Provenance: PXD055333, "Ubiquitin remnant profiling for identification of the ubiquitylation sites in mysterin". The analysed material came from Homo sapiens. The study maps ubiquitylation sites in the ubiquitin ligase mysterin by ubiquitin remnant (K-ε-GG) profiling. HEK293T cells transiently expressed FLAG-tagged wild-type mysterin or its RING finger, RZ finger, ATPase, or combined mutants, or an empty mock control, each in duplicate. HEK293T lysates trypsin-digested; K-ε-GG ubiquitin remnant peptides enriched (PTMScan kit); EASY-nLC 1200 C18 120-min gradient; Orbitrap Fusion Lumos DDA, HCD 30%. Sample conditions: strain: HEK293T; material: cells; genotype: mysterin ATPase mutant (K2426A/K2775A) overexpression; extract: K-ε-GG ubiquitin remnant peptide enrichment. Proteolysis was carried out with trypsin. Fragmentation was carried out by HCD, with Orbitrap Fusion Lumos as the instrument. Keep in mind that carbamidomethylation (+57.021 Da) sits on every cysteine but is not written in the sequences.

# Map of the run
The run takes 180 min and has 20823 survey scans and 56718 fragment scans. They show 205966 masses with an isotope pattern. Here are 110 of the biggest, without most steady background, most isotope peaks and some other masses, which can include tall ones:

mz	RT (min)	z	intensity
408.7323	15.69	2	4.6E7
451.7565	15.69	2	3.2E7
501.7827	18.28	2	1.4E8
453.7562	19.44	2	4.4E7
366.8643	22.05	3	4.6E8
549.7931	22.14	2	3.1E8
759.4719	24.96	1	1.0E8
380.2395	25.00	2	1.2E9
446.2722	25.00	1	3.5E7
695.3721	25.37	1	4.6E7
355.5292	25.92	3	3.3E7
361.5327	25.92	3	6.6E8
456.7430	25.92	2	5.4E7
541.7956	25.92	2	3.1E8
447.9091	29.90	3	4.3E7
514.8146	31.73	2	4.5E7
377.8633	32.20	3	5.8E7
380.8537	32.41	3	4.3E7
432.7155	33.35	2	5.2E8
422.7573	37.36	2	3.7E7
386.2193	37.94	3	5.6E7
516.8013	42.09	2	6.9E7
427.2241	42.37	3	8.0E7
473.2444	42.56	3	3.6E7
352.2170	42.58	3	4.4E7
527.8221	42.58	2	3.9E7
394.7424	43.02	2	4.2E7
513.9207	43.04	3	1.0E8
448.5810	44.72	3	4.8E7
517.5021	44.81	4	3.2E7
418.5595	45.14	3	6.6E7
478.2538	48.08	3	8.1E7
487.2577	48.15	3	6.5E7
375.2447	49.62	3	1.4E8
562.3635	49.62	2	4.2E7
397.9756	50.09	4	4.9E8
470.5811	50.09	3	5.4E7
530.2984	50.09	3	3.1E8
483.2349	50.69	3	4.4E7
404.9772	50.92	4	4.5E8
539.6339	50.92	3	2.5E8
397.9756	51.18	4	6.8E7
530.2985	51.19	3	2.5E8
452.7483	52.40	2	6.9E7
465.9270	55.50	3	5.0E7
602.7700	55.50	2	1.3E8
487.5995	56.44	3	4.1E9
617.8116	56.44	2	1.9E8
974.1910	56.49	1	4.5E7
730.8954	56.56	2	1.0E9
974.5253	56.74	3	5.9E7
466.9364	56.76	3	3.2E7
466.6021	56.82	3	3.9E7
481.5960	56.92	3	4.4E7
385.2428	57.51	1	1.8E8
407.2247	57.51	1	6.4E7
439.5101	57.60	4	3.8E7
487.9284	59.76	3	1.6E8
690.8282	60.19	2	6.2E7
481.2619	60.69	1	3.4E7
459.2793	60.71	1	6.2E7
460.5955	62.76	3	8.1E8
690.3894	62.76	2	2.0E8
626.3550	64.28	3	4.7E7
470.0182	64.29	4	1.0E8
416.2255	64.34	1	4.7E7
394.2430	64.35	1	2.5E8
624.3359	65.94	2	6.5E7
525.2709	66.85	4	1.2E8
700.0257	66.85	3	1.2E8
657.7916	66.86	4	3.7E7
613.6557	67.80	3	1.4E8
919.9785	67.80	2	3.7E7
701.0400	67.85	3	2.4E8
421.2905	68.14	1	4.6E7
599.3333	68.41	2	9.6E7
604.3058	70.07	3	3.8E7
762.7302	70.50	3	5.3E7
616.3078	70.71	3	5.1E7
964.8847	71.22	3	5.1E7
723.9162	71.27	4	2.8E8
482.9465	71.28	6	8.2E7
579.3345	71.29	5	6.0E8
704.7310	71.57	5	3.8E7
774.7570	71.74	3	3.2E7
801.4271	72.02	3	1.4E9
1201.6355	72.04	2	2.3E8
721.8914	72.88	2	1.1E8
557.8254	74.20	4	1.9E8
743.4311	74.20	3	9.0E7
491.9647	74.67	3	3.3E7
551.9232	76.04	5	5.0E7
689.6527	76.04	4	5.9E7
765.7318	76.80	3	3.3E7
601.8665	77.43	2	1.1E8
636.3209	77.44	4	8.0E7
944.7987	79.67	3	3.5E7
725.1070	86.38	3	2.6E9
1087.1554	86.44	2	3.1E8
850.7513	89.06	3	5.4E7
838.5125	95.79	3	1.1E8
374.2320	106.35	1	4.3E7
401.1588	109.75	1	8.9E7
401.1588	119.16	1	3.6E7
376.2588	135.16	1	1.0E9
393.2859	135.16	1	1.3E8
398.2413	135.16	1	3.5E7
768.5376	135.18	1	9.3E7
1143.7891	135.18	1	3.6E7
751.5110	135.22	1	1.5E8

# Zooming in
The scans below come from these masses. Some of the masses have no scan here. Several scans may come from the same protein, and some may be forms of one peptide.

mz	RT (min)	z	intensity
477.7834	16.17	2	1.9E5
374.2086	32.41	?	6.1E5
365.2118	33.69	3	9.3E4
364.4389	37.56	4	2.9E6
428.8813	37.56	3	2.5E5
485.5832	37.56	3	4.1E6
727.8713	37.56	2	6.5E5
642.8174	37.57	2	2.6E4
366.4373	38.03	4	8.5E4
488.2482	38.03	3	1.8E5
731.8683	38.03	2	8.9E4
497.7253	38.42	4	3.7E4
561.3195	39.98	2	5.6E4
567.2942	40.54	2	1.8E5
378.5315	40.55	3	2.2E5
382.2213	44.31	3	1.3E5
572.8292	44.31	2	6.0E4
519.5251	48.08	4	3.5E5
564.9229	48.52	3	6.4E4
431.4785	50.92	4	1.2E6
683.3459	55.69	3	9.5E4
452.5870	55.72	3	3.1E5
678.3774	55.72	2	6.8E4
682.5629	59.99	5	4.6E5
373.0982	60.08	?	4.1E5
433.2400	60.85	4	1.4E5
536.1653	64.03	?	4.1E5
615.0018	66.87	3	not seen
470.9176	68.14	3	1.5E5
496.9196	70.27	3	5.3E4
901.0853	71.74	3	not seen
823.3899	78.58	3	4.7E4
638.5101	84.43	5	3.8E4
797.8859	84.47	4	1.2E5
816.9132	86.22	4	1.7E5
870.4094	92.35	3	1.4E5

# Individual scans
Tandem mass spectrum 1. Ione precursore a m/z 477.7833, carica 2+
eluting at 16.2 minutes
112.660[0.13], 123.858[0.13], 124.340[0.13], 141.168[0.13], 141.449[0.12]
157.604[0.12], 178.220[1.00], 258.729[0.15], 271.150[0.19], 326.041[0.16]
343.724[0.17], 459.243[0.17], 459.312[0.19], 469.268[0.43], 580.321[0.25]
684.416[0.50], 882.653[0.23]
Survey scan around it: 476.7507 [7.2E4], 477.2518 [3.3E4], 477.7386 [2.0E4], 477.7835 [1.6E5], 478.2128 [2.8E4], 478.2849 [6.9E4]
What it could be: unassigned

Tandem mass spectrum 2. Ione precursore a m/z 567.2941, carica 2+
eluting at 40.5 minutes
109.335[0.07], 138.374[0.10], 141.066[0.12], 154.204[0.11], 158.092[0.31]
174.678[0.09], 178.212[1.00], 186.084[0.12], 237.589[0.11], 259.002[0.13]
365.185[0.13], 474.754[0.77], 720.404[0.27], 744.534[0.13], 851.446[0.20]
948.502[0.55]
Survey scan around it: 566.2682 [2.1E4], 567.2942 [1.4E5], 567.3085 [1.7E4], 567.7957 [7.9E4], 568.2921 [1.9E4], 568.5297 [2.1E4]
What it could be: {"NAPMLK(gg)SMK": 0.95}
Peak labels: y7^2+ 474.754, y7 948.502, a2 158.092, y5 720.404, y6 851.446, y3 365.185, b2 186.084

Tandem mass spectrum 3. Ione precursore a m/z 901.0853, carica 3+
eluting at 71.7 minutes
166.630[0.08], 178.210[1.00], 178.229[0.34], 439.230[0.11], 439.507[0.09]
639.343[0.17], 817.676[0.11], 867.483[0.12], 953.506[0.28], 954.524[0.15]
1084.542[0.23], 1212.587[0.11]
What it could be: {"GK(gg)LIEAEDNMNCQMSNITVTYR": 0.60}
Peak labels: y8 953.506, b9 1084.542, y5 639.343, y10 1212.587, y3 439.230

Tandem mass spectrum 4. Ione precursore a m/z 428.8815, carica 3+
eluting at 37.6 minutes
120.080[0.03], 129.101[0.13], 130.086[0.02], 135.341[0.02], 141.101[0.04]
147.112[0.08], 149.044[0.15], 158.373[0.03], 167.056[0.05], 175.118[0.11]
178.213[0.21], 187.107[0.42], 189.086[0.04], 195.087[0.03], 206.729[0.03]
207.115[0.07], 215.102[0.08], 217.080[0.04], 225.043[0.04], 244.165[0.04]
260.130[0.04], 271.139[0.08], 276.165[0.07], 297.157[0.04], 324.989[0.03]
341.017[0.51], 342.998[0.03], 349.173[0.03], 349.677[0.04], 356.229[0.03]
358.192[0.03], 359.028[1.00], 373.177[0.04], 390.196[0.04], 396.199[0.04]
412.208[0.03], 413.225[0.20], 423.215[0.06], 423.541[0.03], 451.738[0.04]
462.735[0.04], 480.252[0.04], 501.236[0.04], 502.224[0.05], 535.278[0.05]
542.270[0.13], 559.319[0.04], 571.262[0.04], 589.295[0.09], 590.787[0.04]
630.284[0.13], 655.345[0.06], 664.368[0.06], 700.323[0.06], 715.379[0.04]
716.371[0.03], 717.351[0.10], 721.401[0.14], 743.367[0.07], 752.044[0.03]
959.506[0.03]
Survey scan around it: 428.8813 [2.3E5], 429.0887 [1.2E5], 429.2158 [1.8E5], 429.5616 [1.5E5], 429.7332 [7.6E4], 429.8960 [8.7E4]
What it could be: {"SEREQLEHTR": 0.99}
Peak labels: y3 413.225, y4 542.270, b5 630.284, y1 175.118, y3^2+ 207.115, y2 276.165, b6 743.367, y5 655.345, b4 502.224, y3-NH3 396.199, b3 373.177, y9-NH3^2+ 590.787, b2 217.080, a2 189.086

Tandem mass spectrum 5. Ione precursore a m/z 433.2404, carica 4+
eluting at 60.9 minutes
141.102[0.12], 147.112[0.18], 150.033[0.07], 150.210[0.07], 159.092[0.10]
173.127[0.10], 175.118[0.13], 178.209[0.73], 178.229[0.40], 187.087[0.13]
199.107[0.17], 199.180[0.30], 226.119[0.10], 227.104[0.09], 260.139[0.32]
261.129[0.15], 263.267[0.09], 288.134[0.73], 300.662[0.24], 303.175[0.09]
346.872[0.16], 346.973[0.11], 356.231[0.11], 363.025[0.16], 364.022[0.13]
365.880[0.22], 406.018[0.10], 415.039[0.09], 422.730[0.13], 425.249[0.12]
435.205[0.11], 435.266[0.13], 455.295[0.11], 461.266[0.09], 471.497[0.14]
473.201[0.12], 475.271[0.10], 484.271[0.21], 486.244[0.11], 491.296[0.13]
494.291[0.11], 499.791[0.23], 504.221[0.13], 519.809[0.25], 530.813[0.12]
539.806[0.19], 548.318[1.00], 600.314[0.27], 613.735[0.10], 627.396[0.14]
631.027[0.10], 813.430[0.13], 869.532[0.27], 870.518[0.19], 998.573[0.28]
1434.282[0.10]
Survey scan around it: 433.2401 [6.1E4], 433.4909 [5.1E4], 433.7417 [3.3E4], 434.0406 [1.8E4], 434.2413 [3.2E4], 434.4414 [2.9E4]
What it could be: {"TWFSIPEK(gg)NRPLK": 0.98}
Peak labels: y8^2+ 548.318, b2 288.134, a2 260.139, y7 998.573, y6 869.532, y7^2+ 499.791, y8^3+ 365.880, y8-NH3^2+ 539.806, y1 147.112, y5 627.396, y6^2+ 435.266, b4-H2O 504.221, b3 435.205, imm. W 159.092

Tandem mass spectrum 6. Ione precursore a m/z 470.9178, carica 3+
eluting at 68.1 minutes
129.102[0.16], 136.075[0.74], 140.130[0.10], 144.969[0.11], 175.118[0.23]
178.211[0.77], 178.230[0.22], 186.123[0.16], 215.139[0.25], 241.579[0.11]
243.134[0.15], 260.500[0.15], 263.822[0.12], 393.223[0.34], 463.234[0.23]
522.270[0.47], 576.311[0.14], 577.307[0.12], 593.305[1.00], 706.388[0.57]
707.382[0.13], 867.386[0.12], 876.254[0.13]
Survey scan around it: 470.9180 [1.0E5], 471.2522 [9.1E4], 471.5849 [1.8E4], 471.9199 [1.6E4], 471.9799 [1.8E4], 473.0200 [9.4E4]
What it could be: {"ELYGK(gg)IAEAFR": 0.99}
Peak labels: y5 593.305, imm. Y 136.075, y6 706.388, y4 522.270, y3 393.223, a2 215.139, y1 175.118, b2 243.134, internal-LYGK(gg) 576.311

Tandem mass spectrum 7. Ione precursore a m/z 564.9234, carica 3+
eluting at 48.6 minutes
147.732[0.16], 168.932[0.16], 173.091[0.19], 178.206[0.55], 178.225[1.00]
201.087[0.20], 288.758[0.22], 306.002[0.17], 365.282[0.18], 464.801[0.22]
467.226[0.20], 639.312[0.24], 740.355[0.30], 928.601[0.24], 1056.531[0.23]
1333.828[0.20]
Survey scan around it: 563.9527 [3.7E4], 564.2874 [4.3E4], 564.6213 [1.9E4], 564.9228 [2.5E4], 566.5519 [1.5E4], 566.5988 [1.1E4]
What it could be: {"AEDYMK(gg)TTSNFSGK": 0.60}
Peak labels: y7 740.355, y6 639.312, b2 201.087, a2 173.091

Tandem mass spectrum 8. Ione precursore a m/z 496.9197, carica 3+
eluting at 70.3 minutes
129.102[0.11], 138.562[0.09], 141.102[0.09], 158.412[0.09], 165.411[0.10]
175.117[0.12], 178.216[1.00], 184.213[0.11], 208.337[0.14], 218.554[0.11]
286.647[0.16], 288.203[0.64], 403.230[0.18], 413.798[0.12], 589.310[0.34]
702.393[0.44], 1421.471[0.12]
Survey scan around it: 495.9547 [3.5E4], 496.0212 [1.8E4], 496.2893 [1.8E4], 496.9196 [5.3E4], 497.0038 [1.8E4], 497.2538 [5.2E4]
What it could be: {"GGDDSLK(gg)LWDIR": 0.90}
Peak labels: y2 288.203, y5 702.393, y4 589.310, y3 403.230, y4-NH3^2+ 286.647, y1 175.117

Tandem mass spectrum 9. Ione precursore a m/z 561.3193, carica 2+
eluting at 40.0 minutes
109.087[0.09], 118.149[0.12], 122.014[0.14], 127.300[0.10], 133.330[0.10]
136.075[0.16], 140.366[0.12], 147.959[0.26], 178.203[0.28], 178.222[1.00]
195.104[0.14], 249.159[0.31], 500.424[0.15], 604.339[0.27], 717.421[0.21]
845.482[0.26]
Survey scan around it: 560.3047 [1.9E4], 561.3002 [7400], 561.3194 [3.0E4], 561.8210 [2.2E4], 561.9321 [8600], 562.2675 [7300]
What it could be: {"LYQLSK(gg)AGK": 0.60, "LYQLSKAGK(gg)": 0.30}
Peak labels, assuming the first: a2 249.159, y5 604.339, y7 845.482, y6 717.421, imm. Y 136.075

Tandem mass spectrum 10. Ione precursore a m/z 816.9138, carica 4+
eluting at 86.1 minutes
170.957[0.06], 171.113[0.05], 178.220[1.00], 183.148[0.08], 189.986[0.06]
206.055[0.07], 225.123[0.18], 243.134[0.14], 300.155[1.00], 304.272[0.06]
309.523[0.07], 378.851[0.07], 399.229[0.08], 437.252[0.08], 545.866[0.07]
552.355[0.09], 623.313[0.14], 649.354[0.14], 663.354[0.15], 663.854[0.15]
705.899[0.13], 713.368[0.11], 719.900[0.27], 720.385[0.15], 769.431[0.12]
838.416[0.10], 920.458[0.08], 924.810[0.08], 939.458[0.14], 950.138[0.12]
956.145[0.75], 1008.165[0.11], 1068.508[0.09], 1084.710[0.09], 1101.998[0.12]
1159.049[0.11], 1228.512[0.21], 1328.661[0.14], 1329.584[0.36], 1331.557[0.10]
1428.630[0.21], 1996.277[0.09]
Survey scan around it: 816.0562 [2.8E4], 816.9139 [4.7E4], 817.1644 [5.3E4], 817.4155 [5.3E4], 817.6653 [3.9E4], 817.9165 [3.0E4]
What it could be: {"(ac)-SIGVPIK(gg)VLHEAEGHIVTCETNTGEVYR": 0.90}
Peak labels: b3 300.155, y24^3+ 956.145, y11 1329.584, y10 1228.512, y12 1428.630, b2-H2O 225.123, y22^2+ 1328.661, y5 623.313, b2 243.134, y8 939.458, y26^3+ 1008.165, y7 838.416, y9 1068.508, internal-VPIK(gg) 552.355, y3 437.252, b4 399.229, internal-IG 171.113

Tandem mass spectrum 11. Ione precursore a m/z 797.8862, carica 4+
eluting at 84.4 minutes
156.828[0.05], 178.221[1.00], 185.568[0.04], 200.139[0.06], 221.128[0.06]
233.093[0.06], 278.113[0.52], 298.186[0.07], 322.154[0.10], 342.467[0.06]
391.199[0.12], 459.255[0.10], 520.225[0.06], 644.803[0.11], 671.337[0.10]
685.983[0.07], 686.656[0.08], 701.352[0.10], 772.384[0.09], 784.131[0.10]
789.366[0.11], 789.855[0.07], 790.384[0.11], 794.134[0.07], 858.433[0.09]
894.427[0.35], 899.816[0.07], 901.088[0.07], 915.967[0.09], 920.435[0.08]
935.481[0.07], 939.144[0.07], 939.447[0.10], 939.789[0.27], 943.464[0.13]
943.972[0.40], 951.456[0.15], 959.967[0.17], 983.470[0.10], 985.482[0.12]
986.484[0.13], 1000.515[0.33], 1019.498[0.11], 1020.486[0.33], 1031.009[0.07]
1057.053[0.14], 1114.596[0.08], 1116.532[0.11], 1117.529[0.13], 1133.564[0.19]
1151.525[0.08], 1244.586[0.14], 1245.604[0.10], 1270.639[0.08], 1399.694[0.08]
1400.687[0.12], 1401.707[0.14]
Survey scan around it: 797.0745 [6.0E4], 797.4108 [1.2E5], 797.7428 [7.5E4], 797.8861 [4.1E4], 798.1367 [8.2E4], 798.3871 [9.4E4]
What it could be: {"K(gg)MDEYVASLHLPSFDAHLTELTDDQAK": 0.90}
Peak labels: y16^2+ 894.427, y9 1020.486, y10 1133.564, b16^2+ 959.967, b16-NH3^2+ 951.456, b11 1401.707, y10-NH3 13C 1117.529, y18^2+ 1019.498, b10^2+ 644.803, y10-NH3 1116.532, y7 790.384, y12^2+ 671.337, b11^2+ 701.352, y7-H2O 772.384, y11 1270.639, b9 1151.525, b17^3+ 685.983, y2-H2O 200.139

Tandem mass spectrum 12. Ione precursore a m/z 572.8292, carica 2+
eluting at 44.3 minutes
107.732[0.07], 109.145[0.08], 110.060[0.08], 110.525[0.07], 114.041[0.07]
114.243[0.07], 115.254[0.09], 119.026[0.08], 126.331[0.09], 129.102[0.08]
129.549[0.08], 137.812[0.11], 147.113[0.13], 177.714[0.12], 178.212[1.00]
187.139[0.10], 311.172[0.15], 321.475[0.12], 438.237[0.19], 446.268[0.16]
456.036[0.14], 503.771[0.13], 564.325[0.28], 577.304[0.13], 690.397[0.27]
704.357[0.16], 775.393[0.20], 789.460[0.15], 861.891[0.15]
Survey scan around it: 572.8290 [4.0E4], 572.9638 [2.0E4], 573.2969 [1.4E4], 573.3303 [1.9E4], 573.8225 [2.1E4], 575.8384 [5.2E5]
What it could be: {"QNLVIMGK(gg)K": 0.98}
Peak labels: precursor-NH3^2+ 564.325, y5 690.397, b4-NH3 438.237, y3 446.268, y6 789.460, y4 577.304, y1 147.113, y1-H2O 129.102

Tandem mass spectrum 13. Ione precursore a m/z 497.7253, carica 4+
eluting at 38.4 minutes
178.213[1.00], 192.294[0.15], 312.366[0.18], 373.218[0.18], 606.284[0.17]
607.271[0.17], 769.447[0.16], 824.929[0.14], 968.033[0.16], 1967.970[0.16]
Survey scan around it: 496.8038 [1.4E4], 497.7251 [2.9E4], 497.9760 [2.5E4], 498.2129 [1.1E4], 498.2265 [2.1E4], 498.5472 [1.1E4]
What it could be: {"TGCK(gg)TDGCAVCYKPTR": 0.55, "TGCKTDGCAVCYK(gg)PTR": 0.05}
Peak labels, assuming the first: y3 373.218, y10^2+ 606.284

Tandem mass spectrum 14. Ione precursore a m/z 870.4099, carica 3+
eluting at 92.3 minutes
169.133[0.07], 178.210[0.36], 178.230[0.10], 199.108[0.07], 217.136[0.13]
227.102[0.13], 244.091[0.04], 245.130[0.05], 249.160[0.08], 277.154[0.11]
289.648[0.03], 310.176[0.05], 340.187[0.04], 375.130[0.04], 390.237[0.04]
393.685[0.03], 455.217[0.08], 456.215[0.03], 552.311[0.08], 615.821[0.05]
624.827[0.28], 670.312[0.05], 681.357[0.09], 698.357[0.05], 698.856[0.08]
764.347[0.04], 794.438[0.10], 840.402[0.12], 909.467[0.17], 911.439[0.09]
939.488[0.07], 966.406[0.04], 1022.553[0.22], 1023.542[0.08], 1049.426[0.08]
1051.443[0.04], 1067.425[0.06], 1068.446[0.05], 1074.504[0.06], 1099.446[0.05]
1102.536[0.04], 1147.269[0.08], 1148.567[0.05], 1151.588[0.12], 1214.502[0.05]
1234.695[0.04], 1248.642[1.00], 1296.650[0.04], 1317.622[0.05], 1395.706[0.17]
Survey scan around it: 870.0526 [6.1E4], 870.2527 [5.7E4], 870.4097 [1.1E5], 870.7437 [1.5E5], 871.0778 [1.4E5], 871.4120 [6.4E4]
What it could be: {"IMQDFESDTFFPEIDLEK(gg)YK": 0.98}
Peak labels: y9 1248.642, y9^2+ 624.827, y7 1022.553, y10 1395.706, y6 909.467, internal-PE 227.102, a2 217.136, y8 1151.588, y5 794.438, y4 681.357, b9-H2O 1049.426, y3 552.311, y10^2+ 13C 698.856, internal-PE-CO 199.108, b9 1067.425, y10^2+ 698.357, b2 245.130, b10 1214.502, y2 310.176, y9-H2O^2+ 615.821, internal-PEI 340.187, internal-QD 244.091, internal-MQD 375.130

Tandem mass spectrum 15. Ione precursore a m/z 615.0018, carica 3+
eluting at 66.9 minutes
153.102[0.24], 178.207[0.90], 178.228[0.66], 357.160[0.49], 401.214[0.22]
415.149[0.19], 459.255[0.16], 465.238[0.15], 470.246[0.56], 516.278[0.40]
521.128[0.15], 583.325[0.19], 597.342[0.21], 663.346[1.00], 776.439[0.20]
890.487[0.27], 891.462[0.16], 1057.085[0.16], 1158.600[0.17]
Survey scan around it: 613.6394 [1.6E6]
What it could be: unidentified

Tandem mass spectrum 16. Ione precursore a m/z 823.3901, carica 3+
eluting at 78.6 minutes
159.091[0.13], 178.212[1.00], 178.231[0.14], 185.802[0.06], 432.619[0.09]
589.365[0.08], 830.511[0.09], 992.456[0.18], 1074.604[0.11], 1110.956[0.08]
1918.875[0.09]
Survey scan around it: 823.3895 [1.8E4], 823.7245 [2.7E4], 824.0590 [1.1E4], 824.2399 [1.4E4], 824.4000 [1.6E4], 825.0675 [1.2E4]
What it could be: {"WQGLPYSECSWEDGALISK(gg)K": 0.50, "WQGLPYSECSWEDGALISKK(gg)": 0.10}
Peak labels, assuming the first: y16^2+ 992.456, imm. W 159.091, y7 830.511, y4 589.365

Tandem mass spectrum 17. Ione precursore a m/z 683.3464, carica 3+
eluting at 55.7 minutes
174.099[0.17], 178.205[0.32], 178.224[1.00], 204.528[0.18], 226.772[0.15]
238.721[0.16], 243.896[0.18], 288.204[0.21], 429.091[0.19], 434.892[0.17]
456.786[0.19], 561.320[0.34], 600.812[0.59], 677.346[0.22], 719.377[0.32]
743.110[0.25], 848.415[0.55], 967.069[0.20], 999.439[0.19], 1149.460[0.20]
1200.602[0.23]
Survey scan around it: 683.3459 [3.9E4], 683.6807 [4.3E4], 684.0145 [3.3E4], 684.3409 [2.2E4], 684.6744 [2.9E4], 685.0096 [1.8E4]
What it could be: {"KGTVEGFEPADNK(gg)CLLR": 0.90}
Peak labels: y9^2+ 600.812, b8 848.415, y4 561.320, b7 719.377, y9 1200.602, precursor-H2O^3+ 677.346, y2 288.204

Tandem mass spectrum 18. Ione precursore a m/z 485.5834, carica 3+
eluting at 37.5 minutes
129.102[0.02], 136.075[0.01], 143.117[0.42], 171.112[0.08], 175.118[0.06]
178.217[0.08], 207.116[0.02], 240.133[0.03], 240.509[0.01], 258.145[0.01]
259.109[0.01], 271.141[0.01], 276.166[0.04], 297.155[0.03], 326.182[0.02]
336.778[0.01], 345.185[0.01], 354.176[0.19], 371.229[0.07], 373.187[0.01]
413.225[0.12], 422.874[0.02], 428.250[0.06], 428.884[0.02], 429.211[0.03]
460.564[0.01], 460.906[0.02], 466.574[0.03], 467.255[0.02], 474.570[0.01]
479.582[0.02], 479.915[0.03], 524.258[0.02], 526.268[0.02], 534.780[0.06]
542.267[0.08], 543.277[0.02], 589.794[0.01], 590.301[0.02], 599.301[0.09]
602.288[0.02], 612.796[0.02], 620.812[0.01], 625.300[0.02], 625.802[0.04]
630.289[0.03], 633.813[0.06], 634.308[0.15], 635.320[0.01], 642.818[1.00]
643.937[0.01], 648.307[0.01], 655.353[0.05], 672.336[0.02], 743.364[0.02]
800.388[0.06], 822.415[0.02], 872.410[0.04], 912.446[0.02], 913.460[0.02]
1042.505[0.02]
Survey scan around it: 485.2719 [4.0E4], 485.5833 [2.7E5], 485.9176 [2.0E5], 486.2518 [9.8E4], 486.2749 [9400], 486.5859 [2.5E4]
Against scan 4, the neutral mass is about 170.11 Da heavier. The two peak together, so the shorter may have broken off the longer in the ion source. Recurring here: that scan's y1, y2, y3, y3^2+, y4 and y5. Shifted by that mass: scan 4's b4 to 672.336 (b6 here), b5 to 800.388 (b7 here), b6 to 913.460 (b8 here).
What it could be: {"GLSEREQLEHTR": 0.99}
Peak labels: y10^2+ 642.818, a2 143.117, y10-NH3^2+ 634.308, y3 413.225, y9^2+ 599.301, y4 542.267, b2 171.112, b7 800.388, y10-H2O^2+ 633.813, y8^2+ 534.780, y1 175.118, y5 655.353, y2 276.166, b3-H2O 240.133, y11^3+ 466.574, precursor-H2O^3+ 13C 479.915, b8 913.460, b5-NH3 526.268, y7 912.446, y3^2+ 207.116, y4-H2O 524.258, precursor-H2O^3+ 479.582, b6 672.336, b9 1042.505, b3 258.145

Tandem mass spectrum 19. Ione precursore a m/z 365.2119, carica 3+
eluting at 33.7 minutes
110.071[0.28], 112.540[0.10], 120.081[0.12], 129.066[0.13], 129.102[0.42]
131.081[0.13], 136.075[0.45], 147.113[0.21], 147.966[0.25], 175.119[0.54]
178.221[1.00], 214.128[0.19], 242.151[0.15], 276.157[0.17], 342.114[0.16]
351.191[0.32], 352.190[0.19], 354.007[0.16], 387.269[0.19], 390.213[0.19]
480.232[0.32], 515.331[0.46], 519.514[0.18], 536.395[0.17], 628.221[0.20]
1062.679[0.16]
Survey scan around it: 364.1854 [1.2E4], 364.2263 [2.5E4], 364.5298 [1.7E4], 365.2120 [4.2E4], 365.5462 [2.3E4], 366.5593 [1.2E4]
What it could be: {"GRHEVGALVR": 0.90}
Peak labels: y1 175.119, y5 515.331, b3 351.191, b4 480.232, imm. H 110.071, b2 214.128, y3 387.269, internal-GAL 242.151

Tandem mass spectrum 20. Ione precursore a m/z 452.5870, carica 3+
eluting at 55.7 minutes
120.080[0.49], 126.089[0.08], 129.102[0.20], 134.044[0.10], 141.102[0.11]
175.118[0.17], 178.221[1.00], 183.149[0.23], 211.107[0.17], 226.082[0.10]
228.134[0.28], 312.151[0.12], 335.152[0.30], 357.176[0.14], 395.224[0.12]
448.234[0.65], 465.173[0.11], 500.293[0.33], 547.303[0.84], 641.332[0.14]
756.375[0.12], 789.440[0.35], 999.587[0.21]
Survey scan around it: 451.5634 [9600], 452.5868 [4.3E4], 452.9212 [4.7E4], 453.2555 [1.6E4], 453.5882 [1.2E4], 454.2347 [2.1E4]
What it could be: {"LNEPIK(gg)VLCR": 0.99}
Peak labels: y4 547.303, y3 448.234, y5 789.440, y7^2+ 500.293, y2 335.152, b2 228.134, y7 999.587, y1 175.118, b2-NH3 211.107, b3 357.176, y5^2+ 395.224

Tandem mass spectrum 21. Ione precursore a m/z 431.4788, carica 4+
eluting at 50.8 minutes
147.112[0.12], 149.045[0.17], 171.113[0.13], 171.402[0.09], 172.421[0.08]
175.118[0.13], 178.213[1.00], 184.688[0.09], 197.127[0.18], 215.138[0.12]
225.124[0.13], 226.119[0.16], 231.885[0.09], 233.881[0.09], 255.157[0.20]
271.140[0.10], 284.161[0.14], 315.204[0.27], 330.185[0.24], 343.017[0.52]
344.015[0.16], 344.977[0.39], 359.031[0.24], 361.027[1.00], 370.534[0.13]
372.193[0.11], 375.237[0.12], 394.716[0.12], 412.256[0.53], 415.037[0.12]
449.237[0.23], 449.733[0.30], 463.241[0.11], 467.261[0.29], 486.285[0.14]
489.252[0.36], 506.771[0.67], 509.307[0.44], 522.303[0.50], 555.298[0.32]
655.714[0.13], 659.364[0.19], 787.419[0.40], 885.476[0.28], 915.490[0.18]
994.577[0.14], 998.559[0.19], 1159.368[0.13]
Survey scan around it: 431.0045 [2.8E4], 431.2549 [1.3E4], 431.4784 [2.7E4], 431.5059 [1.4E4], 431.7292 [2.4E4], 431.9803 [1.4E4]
What it could be: {"ELK(gg)EPPQGAHFLSR": 0.99}
Peak labels: y9^2+ 506.771, y4 522.303, y7 787.419, y10^2+ 555.298, y8-NH3^2+ 449.733, b3-H2O 467.261, y5^2+ 330.185, y8-H2O^2+ 449.237, y5 659.364, y8 915.490, y1 175.118, y10^3+ 370.534, b2-H2O 225.124, y3 375.237, a2 215.138

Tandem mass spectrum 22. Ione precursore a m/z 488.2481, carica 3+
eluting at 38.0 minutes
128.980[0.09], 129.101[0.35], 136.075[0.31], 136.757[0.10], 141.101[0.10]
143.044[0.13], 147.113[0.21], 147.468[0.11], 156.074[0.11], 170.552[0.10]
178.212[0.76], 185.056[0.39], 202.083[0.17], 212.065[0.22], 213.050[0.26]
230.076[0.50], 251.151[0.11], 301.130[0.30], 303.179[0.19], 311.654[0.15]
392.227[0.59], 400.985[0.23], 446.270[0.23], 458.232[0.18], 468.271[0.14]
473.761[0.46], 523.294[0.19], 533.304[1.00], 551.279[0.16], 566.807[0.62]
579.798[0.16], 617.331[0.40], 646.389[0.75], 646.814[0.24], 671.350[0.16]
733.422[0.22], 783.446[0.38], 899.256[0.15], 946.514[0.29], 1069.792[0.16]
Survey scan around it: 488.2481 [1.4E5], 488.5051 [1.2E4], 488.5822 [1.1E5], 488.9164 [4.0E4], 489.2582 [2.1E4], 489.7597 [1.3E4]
What it could be: {"DNTSVYHISGK(gg)K": 0.90, "DNTSVYHISGKK(gg)": 0.10}
Peak labels, assuming the first: y4 533.304, y5 646.389, y9^2+ 566.807, y6^2+ 392.227, b2 230.076, y7^2+ 473.761, y10^2+ 617.331, y6 783.446, y1-H2O 129.101, imm. Y 136.075, internal-YH 301.130, y7 946.514, b2-NH3 213.050, y3 446.270, b2-H2O 212.065, y1 147.113, y8^2+ 523.294, a2 202.083, internal-HI 251.151

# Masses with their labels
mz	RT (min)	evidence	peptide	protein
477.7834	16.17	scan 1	unlabelled	-
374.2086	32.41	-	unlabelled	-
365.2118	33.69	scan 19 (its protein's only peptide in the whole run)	GRHEVGALVR	IMP4 (rests on one peptide)
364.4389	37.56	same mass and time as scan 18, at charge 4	GLSEREQLEHTR	CHD1
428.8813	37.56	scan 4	SEREQLEHTR	CHD1
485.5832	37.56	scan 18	GLSEREQLEHTR	CHD1
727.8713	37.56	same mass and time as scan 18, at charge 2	GLSEREQLEHTR	CHD1
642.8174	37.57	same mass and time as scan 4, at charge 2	SEREQLEHTR	CHD1
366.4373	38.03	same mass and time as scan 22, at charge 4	DNTSVYHISGK(gg)K (site uncertain)	SMC4
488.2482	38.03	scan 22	DNTSVYHISGK(gg)K (site uncertain)	SMC4
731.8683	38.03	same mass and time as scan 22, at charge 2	DNTSVYHISGK(gg)K (site uncertain)	SMC4
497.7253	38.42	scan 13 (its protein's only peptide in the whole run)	TGCK(gg)TDGCAVCYKPTR (uncertain)	ANGEL1, if the peptide is right (rests on one peptide)
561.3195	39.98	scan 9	LYQLSK(gg)AGK (site uncertain)	AHCYL1 (or a close relative)
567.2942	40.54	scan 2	NAPMLK(gg)SMK	SNRPD3
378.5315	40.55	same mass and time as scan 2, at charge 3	NAPMLK(gg)SMK	SNRPD3
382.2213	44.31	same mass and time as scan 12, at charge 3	QNLVIMGK(gg)K	DHFR
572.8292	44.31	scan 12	QNLVIMGK(gg)K	DHFR
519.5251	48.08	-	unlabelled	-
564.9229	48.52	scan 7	AEDYMK(gg)TTSNFSGK (uncertain)	NEMF, if the peptide is right
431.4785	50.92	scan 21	ELK(gg)EPPQGAHFLSR	DHFR
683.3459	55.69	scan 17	KGTVEGFEPADNK(gg)CLLR	SRP14
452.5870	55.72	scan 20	LNEPIK(gg)VLCR	SMC4
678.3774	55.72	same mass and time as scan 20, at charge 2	LNEPIK(gg)VLCR	SMC4
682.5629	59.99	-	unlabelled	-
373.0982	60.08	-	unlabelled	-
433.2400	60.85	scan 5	TWFSIPEK(gg)NRPLK	DHFR (or a close relative)
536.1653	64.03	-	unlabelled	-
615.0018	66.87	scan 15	unlabelled	-
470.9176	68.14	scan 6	ELYGK(gg)IAEAFR	GIPC1
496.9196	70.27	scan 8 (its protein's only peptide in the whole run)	GGDDSLK(gg)LWDIR	WDR70 (rests on one peptide)
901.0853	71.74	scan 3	GK(gg)LIEAEDNMNCQMSNITVTYR (uncertain)	SNRPD3, if the peptide is right
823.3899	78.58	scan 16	WQGLPYSECSWEDGALISK(gg)K (only a guess)	CHD1, if the peptide is right
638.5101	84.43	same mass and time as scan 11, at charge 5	K(gg)MDEYVASLHLPSFDAHLTELTDDQAK	AHCYL1
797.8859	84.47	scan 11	K(gg)MDEYVASLHLPSFDAHLTELTDDQAK	AHCYL1
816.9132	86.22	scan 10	(ac)-SIGVPIK(gg)VLHEAEGHIVTCETNTGEVYR	SNRPD3
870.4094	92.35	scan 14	IMQDFESDTFFPEIDLEK(gg)YK	DHFR

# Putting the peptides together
- Scans 2 and 10: 2 peptides of Small nuclear ribonucleoprotein Sm D3 (SNRPD3, P62318). These scans cover residues 2-29 and 79-87 of its 126 residues. Scan 3 may belong here too.
- Scans 4 and 18: 2 peptides of Chromodomain-helicase-DNA-binding protein 1 (CHD1, O14646). These scans cover residues 1437-1448 of its 1710 residues. Scan 16 may belong here too.
- Scans 5, 12, 14 and 21: 4 peptides of Dihydrofolate reductase (DHFR, P00374). These scans cover residues 48-69, 79-92 and 139-158 of its 187 residues. 1 of the peptides could also come from a close relative.
- Scans 9 and 11: 2 peptides of S-adenosylhomocysteine hydrolase-like protein 1 (AHCYL1, O43865). These scans cover residues 262-270 and 487-513 of its 530 residues. 1 of the peptides could also come from a close relative.
- Scans 20 and 22: 2 peptides of Structural maintenance of chromosomes protein 4 (SMC4, Q9NTJ3). These scans cover residues 192-203 and 263-272 of its 1288 residues.